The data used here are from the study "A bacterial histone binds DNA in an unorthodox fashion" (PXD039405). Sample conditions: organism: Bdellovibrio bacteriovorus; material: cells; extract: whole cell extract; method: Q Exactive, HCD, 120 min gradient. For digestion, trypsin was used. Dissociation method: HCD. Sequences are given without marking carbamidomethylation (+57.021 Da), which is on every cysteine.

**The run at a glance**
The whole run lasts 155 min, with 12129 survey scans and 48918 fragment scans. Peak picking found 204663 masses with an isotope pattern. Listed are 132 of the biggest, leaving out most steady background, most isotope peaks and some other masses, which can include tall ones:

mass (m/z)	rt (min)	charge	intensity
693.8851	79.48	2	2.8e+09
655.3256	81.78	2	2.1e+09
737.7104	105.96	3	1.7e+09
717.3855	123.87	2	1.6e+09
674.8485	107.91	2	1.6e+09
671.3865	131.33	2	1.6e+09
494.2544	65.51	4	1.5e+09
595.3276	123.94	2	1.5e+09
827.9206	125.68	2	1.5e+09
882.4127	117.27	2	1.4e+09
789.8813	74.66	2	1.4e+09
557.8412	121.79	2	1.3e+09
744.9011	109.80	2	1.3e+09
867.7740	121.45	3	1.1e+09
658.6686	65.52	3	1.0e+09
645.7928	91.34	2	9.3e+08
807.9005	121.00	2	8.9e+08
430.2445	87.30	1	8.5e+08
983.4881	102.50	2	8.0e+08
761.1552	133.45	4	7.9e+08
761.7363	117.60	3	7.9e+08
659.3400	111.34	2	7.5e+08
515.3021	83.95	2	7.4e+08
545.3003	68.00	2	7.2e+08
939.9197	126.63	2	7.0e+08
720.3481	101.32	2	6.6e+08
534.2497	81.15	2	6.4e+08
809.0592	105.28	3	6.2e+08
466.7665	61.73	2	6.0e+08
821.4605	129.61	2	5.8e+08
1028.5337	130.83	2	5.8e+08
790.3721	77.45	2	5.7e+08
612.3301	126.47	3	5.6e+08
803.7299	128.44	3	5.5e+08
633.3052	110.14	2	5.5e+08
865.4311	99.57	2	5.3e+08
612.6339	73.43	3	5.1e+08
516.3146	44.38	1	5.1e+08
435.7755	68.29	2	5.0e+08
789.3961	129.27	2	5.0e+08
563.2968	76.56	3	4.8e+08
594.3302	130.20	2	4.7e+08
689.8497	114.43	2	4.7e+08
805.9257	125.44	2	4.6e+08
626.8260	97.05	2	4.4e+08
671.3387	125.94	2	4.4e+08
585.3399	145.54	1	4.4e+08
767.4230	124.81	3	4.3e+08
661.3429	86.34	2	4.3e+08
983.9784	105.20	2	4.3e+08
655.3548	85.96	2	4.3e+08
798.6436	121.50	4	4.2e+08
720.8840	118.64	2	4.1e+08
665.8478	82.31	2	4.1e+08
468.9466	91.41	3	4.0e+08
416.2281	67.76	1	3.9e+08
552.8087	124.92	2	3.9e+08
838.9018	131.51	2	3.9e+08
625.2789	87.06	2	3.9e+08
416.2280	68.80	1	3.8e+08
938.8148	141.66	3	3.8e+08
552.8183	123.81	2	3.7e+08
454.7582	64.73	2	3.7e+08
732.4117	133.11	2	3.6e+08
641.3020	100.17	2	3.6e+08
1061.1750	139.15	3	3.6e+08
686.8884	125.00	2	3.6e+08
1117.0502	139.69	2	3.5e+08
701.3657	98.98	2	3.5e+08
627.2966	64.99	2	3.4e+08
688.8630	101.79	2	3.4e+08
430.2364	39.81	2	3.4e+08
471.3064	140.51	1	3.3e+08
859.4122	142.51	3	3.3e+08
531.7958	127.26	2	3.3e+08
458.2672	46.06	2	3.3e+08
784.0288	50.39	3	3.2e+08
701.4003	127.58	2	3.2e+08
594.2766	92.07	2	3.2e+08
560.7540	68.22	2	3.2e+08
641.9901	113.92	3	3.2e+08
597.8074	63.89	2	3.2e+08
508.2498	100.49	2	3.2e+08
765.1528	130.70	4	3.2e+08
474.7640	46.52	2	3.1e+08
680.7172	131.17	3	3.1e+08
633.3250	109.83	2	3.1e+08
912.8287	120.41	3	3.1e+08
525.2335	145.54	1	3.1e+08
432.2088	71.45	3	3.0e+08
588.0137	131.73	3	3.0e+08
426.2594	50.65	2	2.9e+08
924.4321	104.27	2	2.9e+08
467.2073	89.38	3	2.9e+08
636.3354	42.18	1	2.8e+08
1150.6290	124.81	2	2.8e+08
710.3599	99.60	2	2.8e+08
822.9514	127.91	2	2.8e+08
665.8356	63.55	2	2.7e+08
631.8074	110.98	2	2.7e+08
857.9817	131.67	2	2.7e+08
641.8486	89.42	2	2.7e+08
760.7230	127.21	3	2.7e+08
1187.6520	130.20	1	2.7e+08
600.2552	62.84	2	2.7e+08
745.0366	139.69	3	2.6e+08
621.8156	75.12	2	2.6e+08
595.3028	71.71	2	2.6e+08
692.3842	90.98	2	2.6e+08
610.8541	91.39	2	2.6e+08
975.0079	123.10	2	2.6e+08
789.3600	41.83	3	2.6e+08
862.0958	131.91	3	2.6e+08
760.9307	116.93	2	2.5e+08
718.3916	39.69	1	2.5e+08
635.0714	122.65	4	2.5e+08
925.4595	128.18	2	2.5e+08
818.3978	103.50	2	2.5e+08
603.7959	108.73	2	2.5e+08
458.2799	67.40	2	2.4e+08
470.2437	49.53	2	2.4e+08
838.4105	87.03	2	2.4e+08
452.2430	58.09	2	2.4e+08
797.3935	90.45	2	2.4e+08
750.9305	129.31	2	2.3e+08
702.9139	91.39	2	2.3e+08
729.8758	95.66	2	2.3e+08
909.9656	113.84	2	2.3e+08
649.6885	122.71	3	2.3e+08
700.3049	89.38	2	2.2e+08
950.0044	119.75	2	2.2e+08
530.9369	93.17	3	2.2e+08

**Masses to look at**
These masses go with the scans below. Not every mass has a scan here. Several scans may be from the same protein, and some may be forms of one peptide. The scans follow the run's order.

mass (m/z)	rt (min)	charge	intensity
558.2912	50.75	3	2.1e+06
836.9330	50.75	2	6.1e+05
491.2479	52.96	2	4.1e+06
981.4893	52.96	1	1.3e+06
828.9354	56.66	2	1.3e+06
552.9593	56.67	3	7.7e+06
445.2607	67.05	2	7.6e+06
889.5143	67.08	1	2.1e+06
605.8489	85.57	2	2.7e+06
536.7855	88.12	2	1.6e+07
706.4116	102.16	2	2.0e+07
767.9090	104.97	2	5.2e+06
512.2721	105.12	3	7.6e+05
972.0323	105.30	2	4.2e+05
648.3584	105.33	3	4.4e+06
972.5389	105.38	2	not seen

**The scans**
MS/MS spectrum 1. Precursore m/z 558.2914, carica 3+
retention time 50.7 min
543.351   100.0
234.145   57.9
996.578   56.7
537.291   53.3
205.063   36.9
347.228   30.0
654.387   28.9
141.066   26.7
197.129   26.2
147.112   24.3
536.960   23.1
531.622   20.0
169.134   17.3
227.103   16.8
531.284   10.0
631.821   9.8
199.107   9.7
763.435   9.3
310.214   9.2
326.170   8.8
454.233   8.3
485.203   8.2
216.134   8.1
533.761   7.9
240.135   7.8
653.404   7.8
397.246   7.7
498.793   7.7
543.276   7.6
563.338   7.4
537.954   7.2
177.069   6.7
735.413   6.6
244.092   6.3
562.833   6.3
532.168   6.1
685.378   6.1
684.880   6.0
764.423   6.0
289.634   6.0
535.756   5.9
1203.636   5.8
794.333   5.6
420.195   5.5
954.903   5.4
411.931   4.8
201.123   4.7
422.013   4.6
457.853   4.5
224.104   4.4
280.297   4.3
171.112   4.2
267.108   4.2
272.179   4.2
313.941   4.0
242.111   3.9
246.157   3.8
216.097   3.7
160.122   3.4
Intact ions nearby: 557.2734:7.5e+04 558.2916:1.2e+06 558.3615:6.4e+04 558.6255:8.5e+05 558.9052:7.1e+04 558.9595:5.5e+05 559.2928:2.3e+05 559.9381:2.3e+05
Leading candidate: M(ox)GTNEKPEVQPVISK
Reliability: secure, 99%
From: Putative Mg chelatase (Bd2797, Q6MJI0)
Ions assigned: 147.112: y1 | 234.145: y2 | 347.228: y3 | 543.351: y5 | 272.179: y5 2+ | 996.578: y9 | 498.793: y9 2+ | 562.833: y10 2+ | 205.063: b2 | 216.134: y2-H2O | 653.404: y6-H2O | 654.387: y6-NH3 | 141.066: b2-CH4SO | 242.111: b3-CH4SO | 485.203: b5-CH4SO | 532.168: b5-NH3 | 177.069: a2 | 536.960: prec-CH4SO 3+ | 169.134: PV-CO internal | 197.129: PV internal | 199.107: PE-CO internal | 201.123: IS internal | 216.097: TN internal | 227.103: PE internal | 244.092: NE internal | 310.214: PVI internal | 326.170: PEV internal | 397.246: PVIS internal | 454.233: PEVQ internal | 563.338: y10 2+ M+1

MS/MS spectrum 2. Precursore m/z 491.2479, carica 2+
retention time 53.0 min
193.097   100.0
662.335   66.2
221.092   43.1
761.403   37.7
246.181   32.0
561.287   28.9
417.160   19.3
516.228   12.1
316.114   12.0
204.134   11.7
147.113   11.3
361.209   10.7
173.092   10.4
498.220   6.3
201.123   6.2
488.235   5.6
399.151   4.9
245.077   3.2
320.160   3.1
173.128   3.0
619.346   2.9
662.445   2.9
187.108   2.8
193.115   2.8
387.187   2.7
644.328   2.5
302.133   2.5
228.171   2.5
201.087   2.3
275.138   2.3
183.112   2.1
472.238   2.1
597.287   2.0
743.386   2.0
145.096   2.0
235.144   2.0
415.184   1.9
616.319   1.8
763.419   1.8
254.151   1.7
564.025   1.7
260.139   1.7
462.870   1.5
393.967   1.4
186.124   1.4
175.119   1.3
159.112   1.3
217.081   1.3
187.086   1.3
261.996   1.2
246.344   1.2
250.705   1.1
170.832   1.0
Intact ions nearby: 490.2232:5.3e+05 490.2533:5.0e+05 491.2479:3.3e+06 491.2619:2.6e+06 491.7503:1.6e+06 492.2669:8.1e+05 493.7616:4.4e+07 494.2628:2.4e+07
Leading candidate: GYVTAEDVK
Reliability: secure, 99%
From: Putative Mg chelatase (Bd2797, Q6MJI0)
Ions assigned: 147.113: y1 | 246.181: y2 | 361.209: y3 | 561.287: y5 | 662.335: y6 | 761.403: y7 | 221.092: b2 | 320.160: b3 | 228.171: y2-H2O | 472.238: y4-H2O | 644.328: y6-H2O | 743.386: y7-H2O | 193.097: a2 | 145.096: TA-CO internal | 173.092: TA internal | 173.128: VT-CO internal | 183.112: VT-H2O internal | 201.087: AE internal | 201.123: VT internal | 217.081: ED-CO internal | 245.077: ED internal | 302.133: TAE internal | 316.114: AED internal | 415.184: AEDV internal | 417.160: TAED internal

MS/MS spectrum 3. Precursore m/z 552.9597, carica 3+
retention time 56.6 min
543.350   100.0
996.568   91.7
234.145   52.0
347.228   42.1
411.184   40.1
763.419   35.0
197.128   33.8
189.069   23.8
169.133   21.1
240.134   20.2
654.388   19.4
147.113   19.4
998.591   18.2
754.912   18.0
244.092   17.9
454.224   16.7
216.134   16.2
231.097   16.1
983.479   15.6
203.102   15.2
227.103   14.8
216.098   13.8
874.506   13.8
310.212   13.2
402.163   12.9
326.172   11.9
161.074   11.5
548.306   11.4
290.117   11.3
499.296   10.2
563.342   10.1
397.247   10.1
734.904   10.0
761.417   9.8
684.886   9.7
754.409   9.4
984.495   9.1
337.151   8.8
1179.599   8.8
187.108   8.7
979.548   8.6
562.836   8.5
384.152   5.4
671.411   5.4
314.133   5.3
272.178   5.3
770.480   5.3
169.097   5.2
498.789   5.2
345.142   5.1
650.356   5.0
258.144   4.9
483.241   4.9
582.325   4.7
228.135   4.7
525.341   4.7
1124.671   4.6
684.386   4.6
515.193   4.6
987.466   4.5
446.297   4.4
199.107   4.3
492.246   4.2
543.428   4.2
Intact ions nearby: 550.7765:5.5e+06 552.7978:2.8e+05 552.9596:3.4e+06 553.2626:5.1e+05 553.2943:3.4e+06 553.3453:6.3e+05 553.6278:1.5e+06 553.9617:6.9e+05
Compared with scan 1, the neutral mass is about 16.00 Da lighter. Recurring here: that scan's y1, y2, y3, y5, y5 2+, y9, y9 2+ and y10 2+. Moved by the same mass: scan 1's b2 to 189.069.
Leading candidate: MGTNEKPEVQPVISK
Reliability: secure, 99%
From: Putative Mg chelatase (Bd2797, Q6MJI0)
Ions assigned: 147.113: y1 | 234.145: y2 | 347.228: y3 | 446.297: y4 | 543.350: y5 | 272.178: y5 2+ | 671.411: y6 | 770.480: y7 | 996.568: y9 | 498.789: y9 2+ | 1124.671: y10 | 562.836: y10 2+ | 684.386: y12 2+ | 734.904: y13 2+ | 763.419: y14 2+ | 189.069: b2 | 290.117: b3 | 216.134: y2-H2O | 525.341: y5-H2O | 654.388: y6-NH3 | 979.548: y9-NH3 | 754.409: y14-H2O 2+ | 515.193: b5-H2O | 161.074: a2 | 169.133: PV-CO internal | 197.128: PV internal | 199.107: PE-CO internal | 216.098: TN internal | 227.103: PE internal | 228.135: VQ internal | 240.134: EK-H2O internal | 244.092: NE internal | 258.144: EK internal | 310.212: PVI internal | 326.172: PEV internal | 345.142: TNE internal | 397.247: PVIS internal | 402.163: GTNE internal | 563.342: y10 2+ M+1

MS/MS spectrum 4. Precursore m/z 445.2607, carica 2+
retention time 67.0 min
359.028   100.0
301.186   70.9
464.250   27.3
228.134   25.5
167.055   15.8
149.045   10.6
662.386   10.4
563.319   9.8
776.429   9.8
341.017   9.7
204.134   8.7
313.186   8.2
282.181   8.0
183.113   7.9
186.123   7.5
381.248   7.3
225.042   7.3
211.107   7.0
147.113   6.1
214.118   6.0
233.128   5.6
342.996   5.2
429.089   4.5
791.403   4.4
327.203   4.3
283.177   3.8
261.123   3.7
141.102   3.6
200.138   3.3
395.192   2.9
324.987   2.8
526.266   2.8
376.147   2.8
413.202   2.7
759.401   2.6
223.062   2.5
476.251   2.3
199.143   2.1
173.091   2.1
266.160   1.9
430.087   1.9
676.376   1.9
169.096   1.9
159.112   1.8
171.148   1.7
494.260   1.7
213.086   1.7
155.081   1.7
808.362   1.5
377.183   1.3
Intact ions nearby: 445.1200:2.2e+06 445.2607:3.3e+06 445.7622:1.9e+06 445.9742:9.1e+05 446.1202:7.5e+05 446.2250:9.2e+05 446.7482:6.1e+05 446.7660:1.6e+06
Leading candidate: INVVYPGK
Reliability: secure, 99%
From: Putative Mg chelatase (Bd2797, Q6MJI0)
Ions assigned: 147.113: y1 | 204.134: y2 | 301.186: y3 | 464.250: y4 | 563.319: y5 | 662.386: y6 | 776.429: y7 | 228.134: b2 | 327.203: b3 | 186.123: y2-H2O | 283.177: y3-H2O | 759.401: y7-NH3 | 211.107: b2-NH3 | 200.138: a2 | 155.081: PG internal | 171.148: VV-CO internal | 199.143: VV internal | 214.118: NV internal | 233.128: YP-CO internal | 261.123: YP internal | 313.186: NVV internal | 476.251: NVVY internal

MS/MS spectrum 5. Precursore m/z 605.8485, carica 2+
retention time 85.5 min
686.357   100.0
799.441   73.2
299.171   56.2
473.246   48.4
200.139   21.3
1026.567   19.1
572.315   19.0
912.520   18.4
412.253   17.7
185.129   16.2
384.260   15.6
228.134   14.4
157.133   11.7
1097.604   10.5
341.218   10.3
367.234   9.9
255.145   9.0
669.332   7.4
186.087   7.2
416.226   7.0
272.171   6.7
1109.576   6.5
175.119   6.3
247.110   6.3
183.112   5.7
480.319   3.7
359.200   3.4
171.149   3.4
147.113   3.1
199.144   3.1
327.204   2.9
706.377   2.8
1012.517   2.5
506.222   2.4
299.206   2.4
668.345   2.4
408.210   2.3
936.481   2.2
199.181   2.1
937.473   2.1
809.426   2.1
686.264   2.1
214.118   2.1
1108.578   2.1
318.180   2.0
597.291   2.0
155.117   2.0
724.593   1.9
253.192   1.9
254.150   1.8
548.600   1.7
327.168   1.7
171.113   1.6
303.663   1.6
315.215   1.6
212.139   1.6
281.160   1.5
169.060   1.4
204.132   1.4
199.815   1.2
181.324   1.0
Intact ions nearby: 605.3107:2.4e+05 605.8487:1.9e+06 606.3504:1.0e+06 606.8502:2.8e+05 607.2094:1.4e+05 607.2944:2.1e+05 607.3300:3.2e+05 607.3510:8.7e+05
Leading candidate: IANLINVGGSPR
Reliability: uncertain, 50%
Next best: LANLINVGGSPR, uncertain, 50%
Mass alone cannot separate the I and L versions.
From: Putative Mg chelatase (Bd2797, Q6MJI0)
Ions assigned for the first candidate: 175.119: y1 | 272.171: y2 | 359.200: y3 | 416.226: y4 | 473.246: y5 | 572.315: y6 | 686.357: y7 | 799.441: y8 | 912.520: y9 | 1026.567: y10 | 1097.604: y11 | 185.129: b2 | 299.171: b3 | 412.253: b4 | 255.145: y2-NH3 | 668.345: y7-H2O | 669.332: y7-NH3 | 281.160: b3-H2O | 157.133: a2 | 384.260: a4 | 186.087: AN internal | 200.139: NL-CO internal | 214.118: NV internal | 228.134: NL internal | 327.204: INV internal | 341.218: NLI internal

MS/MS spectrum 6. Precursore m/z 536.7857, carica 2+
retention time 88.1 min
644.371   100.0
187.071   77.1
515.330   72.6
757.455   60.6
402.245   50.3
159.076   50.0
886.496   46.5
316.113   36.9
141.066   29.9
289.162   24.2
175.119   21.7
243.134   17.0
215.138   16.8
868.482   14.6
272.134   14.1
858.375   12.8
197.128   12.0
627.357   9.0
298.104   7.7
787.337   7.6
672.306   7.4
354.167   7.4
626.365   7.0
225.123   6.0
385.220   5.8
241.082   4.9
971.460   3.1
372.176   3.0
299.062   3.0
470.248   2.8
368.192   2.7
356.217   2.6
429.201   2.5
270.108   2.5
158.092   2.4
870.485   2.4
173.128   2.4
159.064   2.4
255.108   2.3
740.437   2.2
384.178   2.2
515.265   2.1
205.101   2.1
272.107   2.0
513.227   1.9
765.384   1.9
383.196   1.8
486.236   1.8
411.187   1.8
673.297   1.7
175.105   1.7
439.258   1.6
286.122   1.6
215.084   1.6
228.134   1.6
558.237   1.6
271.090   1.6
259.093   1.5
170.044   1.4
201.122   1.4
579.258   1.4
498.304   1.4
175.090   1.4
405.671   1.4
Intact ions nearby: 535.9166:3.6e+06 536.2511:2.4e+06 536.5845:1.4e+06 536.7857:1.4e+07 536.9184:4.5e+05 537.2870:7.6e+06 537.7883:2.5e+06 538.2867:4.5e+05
Leading candidate: GEELEILNR
Reliability: secure, 99%
From: Putative Mg chelatase (Bd2797, Q6MJI0)
Ions assigned: 175.119: y1 | 289.162: y2 | 402.245: y3 | 515.330: y4 | 644.371: y5 | 757.455: y6 | 886.496: y7 | 187.071: b2 | 316.113: b3 | 429.201: b4 | 558.237: b5 | 158.092: y1-NH3 | 272.134: y2-NH3 | 385.220: y3-NH3 | 498.304: y4-NH3 | 626.365: y5-H2O | 868.482: y7-H2O | 298.104: b3-H2O | 411.187: b4-H2O | 159.076: a2 | 215.138: EL-CO internal | 225.123: EL-H2O internal | 228.134: LN internal | 241.082: EE-H2O internal | 243.134: EL internal | 259.093: EE internal | 354.167: EEL-H2O internal | 356.217: LEI internal | 372.176: EEL internal

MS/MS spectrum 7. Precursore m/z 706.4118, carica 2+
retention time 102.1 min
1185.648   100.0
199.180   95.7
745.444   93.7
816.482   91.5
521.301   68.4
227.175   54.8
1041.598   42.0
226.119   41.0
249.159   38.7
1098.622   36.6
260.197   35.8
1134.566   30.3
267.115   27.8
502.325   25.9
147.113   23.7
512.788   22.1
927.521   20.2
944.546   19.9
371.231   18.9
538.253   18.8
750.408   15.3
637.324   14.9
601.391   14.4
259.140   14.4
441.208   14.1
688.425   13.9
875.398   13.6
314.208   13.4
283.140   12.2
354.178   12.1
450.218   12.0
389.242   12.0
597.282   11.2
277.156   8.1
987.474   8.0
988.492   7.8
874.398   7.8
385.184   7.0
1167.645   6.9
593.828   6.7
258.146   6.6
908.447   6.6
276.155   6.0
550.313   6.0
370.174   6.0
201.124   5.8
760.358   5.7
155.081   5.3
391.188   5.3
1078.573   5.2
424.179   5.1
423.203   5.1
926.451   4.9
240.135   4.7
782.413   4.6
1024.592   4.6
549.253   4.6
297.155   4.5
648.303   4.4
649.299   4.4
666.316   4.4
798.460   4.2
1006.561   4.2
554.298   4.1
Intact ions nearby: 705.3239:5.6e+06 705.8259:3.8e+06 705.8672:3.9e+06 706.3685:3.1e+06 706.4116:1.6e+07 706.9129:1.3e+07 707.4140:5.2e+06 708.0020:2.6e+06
Leading candidate: ILSGPQAGSVLELK
Reliability: secure, 99%
From: FHA domain-containing protein (Bd0472, Q6MQJ4)
Ions assigned: 147.113: y1 | 260.197: y2 | 389.242: y3 | 502.325: y4 | 601.391: y5 | 688.425: y6 | 745.444: y7 | 816.482: y8 | 944.546: y9 | 1041.598: y10 | 521.301: y10 2+ | 1098.622: y11 | 1185.648: y12 | 227.175: b2 | 314.208: b3 | 371.231: b4 | 798.460: y8-H2O | 927.521: y9-NH3 | 512.788: y10-NH3 2+ | 1167.645: y12-H2O | 1006.561: b11-NH3 | 199.180: a2 | 155.081: GP internal | 201.124: LS internal | 226.119: PQ internal | 240.135: LSG-H2O internal | 258.146: LSG internal | 283.140: GPQ internal | 297.155: PQA internal | 354.178: GPQA internal | 370.174: SGPQ internal | 441.208: PQAGS internal
Likely interfering peptide: MYQINYFTSDK, 2+, precursor 705.32. Ions: 450.218: y4 | 760.358: y6 | 874.398: y7 | 987.474: y8

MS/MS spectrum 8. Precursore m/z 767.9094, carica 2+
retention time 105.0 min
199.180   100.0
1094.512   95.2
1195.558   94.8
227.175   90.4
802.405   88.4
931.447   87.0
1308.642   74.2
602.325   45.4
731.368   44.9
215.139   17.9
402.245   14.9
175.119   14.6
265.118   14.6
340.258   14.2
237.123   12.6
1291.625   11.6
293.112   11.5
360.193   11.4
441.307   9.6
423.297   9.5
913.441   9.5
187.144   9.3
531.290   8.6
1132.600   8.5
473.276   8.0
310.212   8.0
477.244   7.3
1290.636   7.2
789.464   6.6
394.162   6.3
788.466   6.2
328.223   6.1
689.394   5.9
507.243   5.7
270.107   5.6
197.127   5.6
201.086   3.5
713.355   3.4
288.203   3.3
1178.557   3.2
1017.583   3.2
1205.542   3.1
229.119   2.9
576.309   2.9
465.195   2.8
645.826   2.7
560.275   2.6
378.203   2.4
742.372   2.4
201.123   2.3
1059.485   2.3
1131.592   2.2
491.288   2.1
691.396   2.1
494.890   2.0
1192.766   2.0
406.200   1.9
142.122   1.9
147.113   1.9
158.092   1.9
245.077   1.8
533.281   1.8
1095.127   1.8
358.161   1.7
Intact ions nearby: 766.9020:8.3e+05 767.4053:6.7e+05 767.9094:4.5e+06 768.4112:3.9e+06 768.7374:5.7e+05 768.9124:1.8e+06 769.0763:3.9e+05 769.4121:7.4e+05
Leading candidate: LILTYEAEAENIR
Reliability: secure, 99%
From: Putative Mg chelatase (Bd2797, Q6MJI0)
Ions assigned: 175.119: y1 | 288.203: y2 | 402.245: y3 | 531.290: y4 | 602.325: y5 | 731.368: y6 | 802.405: y7 | 931.447: y8 | 1094.512: y9 | 1195.558: y10 | 1308.642: y11 | 227.175: b2 | 340.258: b3 | 441.307: b4 | 158.092: y1-NH3 | 713.355: y6-H2O | 913.441: y8-H2O | 1290.636: y11-H2O | 1291.625: y11-NH3 | 645.826: y11-H2O 2+ | 423.297: b4-H2O | 199.180: a2 | 187.144: LT-CO internal | 197.127: LT-H2O internal | 201.086: EA internal | 215.139: LT internal | 237.123: TY-CO internal | 265.118: TY internal | 293.112: YE internal | 310.212: ILT-H2O internal | 328.223: ILT internal | 360.193: LTY-H2O internal | 378.203: LTY internal | 394.162: TYE internal | 465.195: TYEA internal | 491.288: ILTY internal | 507.243: LTYE internal
Likely interfering peptide: ASEIDEVVLVGGSTR, 2+, precursor 766.40. Ions: 477.244: y5 | 576.309: y6 | 689.394: y7 | 788.466: y8 | 1131.592: y11

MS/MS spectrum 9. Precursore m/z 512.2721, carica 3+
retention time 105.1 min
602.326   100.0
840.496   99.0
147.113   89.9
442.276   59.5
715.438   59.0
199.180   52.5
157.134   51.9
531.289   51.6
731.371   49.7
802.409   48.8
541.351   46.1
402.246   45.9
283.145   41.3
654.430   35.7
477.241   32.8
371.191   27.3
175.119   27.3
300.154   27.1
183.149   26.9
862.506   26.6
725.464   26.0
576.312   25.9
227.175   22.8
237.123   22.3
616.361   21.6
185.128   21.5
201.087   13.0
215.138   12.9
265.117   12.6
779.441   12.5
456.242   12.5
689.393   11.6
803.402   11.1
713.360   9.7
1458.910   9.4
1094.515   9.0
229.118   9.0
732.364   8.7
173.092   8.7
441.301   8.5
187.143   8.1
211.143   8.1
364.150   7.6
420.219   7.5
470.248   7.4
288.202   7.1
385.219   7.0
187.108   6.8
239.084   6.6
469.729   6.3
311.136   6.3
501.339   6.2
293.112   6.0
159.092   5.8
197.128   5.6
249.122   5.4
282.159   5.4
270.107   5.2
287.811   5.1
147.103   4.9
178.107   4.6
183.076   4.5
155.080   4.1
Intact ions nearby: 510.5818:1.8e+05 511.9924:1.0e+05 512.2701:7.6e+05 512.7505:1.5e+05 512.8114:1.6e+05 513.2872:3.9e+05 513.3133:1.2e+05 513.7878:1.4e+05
Same neutral mass as scan 8, in a different charge state and at about the same time. Recurring here: that scan's y1, y2, y3, y4, y5, y6, y7 and y9.
Leading candidate: LILTYEAEAENIR
Reliability: probable, 90%
From: Putative Mg chelatase (Bd2797, Q6MJI0)
Ions assigned: 175.119: y1 | 288.202: y2 | 402.246: y3 | 531.289: y4 | 602.326: y5 | 731.371: y6 | 802.409: y7 | 1094.515: y9 | 227.175: b2 | 441.301: b4 | 385.219: y3-NH3 | 713.360: y6-H2O | 199.180: a2 | 364.150: YEA internal

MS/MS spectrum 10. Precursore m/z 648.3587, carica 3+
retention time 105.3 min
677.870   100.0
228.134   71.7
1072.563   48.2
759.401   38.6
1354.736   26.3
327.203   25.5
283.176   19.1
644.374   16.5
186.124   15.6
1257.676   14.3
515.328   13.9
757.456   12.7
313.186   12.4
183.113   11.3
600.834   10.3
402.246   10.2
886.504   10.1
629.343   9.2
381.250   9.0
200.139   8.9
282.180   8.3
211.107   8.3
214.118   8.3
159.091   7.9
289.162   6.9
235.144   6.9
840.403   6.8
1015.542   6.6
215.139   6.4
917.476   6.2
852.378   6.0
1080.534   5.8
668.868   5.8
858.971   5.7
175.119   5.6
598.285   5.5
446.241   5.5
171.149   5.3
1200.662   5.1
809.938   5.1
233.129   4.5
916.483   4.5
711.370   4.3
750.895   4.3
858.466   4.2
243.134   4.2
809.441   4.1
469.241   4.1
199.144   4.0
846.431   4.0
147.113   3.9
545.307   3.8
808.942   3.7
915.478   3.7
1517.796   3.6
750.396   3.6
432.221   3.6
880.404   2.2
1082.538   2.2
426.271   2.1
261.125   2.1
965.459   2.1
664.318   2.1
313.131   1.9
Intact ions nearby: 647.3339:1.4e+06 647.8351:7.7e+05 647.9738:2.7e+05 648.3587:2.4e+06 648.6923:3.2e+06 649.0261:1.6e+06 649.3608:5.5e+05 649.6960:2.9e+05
Relative to scan 6, this peptide measures about 870.50 Da heavier. The peaks in common include that scan's y1, y2, y3, y4, y5, y6 and y7.
Leading candidate: INVVYPGKGEELEILNR
Reliability: secure, 99%
From: Putative Mg chelatase (Bd2797, Q6MJI0)
Ions assigned: 175.119: y1 | 289.162: y2 | 402.246: y3 | 515.328: y4 | 644.374: y5 | 757.456: y6 | 886.504: y7 | 1015.542: y8 | 1072.563: y9 | 1200.662: y10 | 600.834: y10 2+ | 1257.676: y11 | 629.343: y11 2+ | 1354.736: y12 | 677.870: y12 2+ | 1517.796: y13 | 759.401: y13 2+ | 808.942: y14 2+ | 858.466: y15 2+ | 228.134: b2 | 327.203: b3 | 426.271: b4 | 668.868: y12-H2O 2+ | 750.396: y13-H2O 2+ | 750.895: y13-NH3 2+ | 211.107: b2-NH3 | 200.139: a2 | 171.149: VV-CO internal | 186.124: GK internal | 199.144: VV internal | 214.118: NV internal | 215.139: EL-CO internal | 233.129: YP-CO internal | 243.134: EL internal | 261.125: YP internal | 283.176: PGK internal | 313.186: NVV internal | 446.241: YPGK internal | 469.241: PGKGE internal | 598.285: PGKGEE internal | 809.441: y14 2+ M+1 | 809.938: y14 2+ M+2 | 858.971: y15 2+ M+1

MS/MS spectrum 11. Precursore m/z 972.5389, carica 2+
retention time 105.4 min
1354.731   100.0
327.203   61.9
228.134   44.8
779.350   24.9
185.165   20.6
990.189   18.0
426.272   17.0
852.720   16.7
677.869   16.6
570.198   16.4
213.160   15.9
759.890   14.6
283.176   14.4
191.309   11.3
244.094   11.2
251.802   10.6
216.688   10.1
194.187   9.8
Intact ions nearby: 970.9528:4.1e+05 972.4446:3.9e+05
Leading candidate: INVVYPGKGEELEILNR with an M+1 precursor
Reliability: probable, 90%
From: Putative Mg chelatase (Bd2797, Q6MJI0)
Ions assigned: 1354.731: y12 | 677.869: y12 2+ | 228.134: b2 | 327.203: b3 | 426.272: b4 | 283.176: PGK internal

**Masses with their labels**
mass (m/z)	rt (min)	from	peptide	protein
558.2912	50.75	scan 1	M(ox)GTNEKPEVQPVISK	Putative Mg chelatase (Q6MJI0)
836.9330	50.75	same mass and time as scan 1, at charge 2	M(ox)GTNEKPEVQPVISK	Putative Mg chelatase (Q6MJI0)
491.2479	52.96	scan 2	GYVTAEDVK	Putative Mg chelatase (Q6MJI0)
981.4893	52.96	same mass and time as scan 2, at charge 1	GYVTAEDVK	Putative Mg chelatase (Q6MJI0)
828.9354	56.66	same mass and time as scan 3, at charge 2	MGTNEKPEVQPVISK	Putative Mg chelatase (Q6MJI0)
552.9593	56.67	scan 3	MGTNEKPEVQPVISK	Putative Mg chelatase (Q6MJI0)
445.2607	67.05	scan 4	INVVYPGK	Putative Mg chelatase (Q6MJI0)
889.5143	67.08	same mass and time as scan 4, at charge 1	INVVYPGK	Putative Mg chelatase (Q6MJI0)
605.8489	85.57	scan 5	IANLINVGGSPR (I or L uncertain)	Putative Mg chelatase (Q6MJI0)
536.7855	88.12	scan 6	GEELEILNR	Putative Mg chelatase (Q6MJI0)
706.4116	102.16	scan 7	ILSGPQAGSVLELK	FHA domain-containing protein (Q6MQJ4)
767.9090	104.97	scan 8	LILTYEAEAENIR	Putative Mg chelatase (Q6MJI0)
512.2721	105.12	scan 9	LILTYEAEAENIR	Putative Mg chelatase (Q6MJI0)
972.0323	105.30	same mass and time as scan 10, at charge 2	INVVYPGKGEELEILNR	Putative Mg chelatase (Q6MJI0)
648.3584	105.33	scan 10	INVVYPGKGEELEILNR	Putative Mg chelatase (Q6MJI0)
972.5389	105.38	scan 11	INVVYPGKGEELEILNR with an M+1 precursor	Putative Mg chelatase (Q6MJI0)

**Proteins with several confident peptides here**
- Scans 1, 2, 3, 4, 5, 6, 8, 9, 10 and 11: 7 peptides of Putative Mg chelatase (Bd2797, Q6MJI0). These scans cover residues 202-233, 274-285, 304-312 and 323-335 of its 350 residues.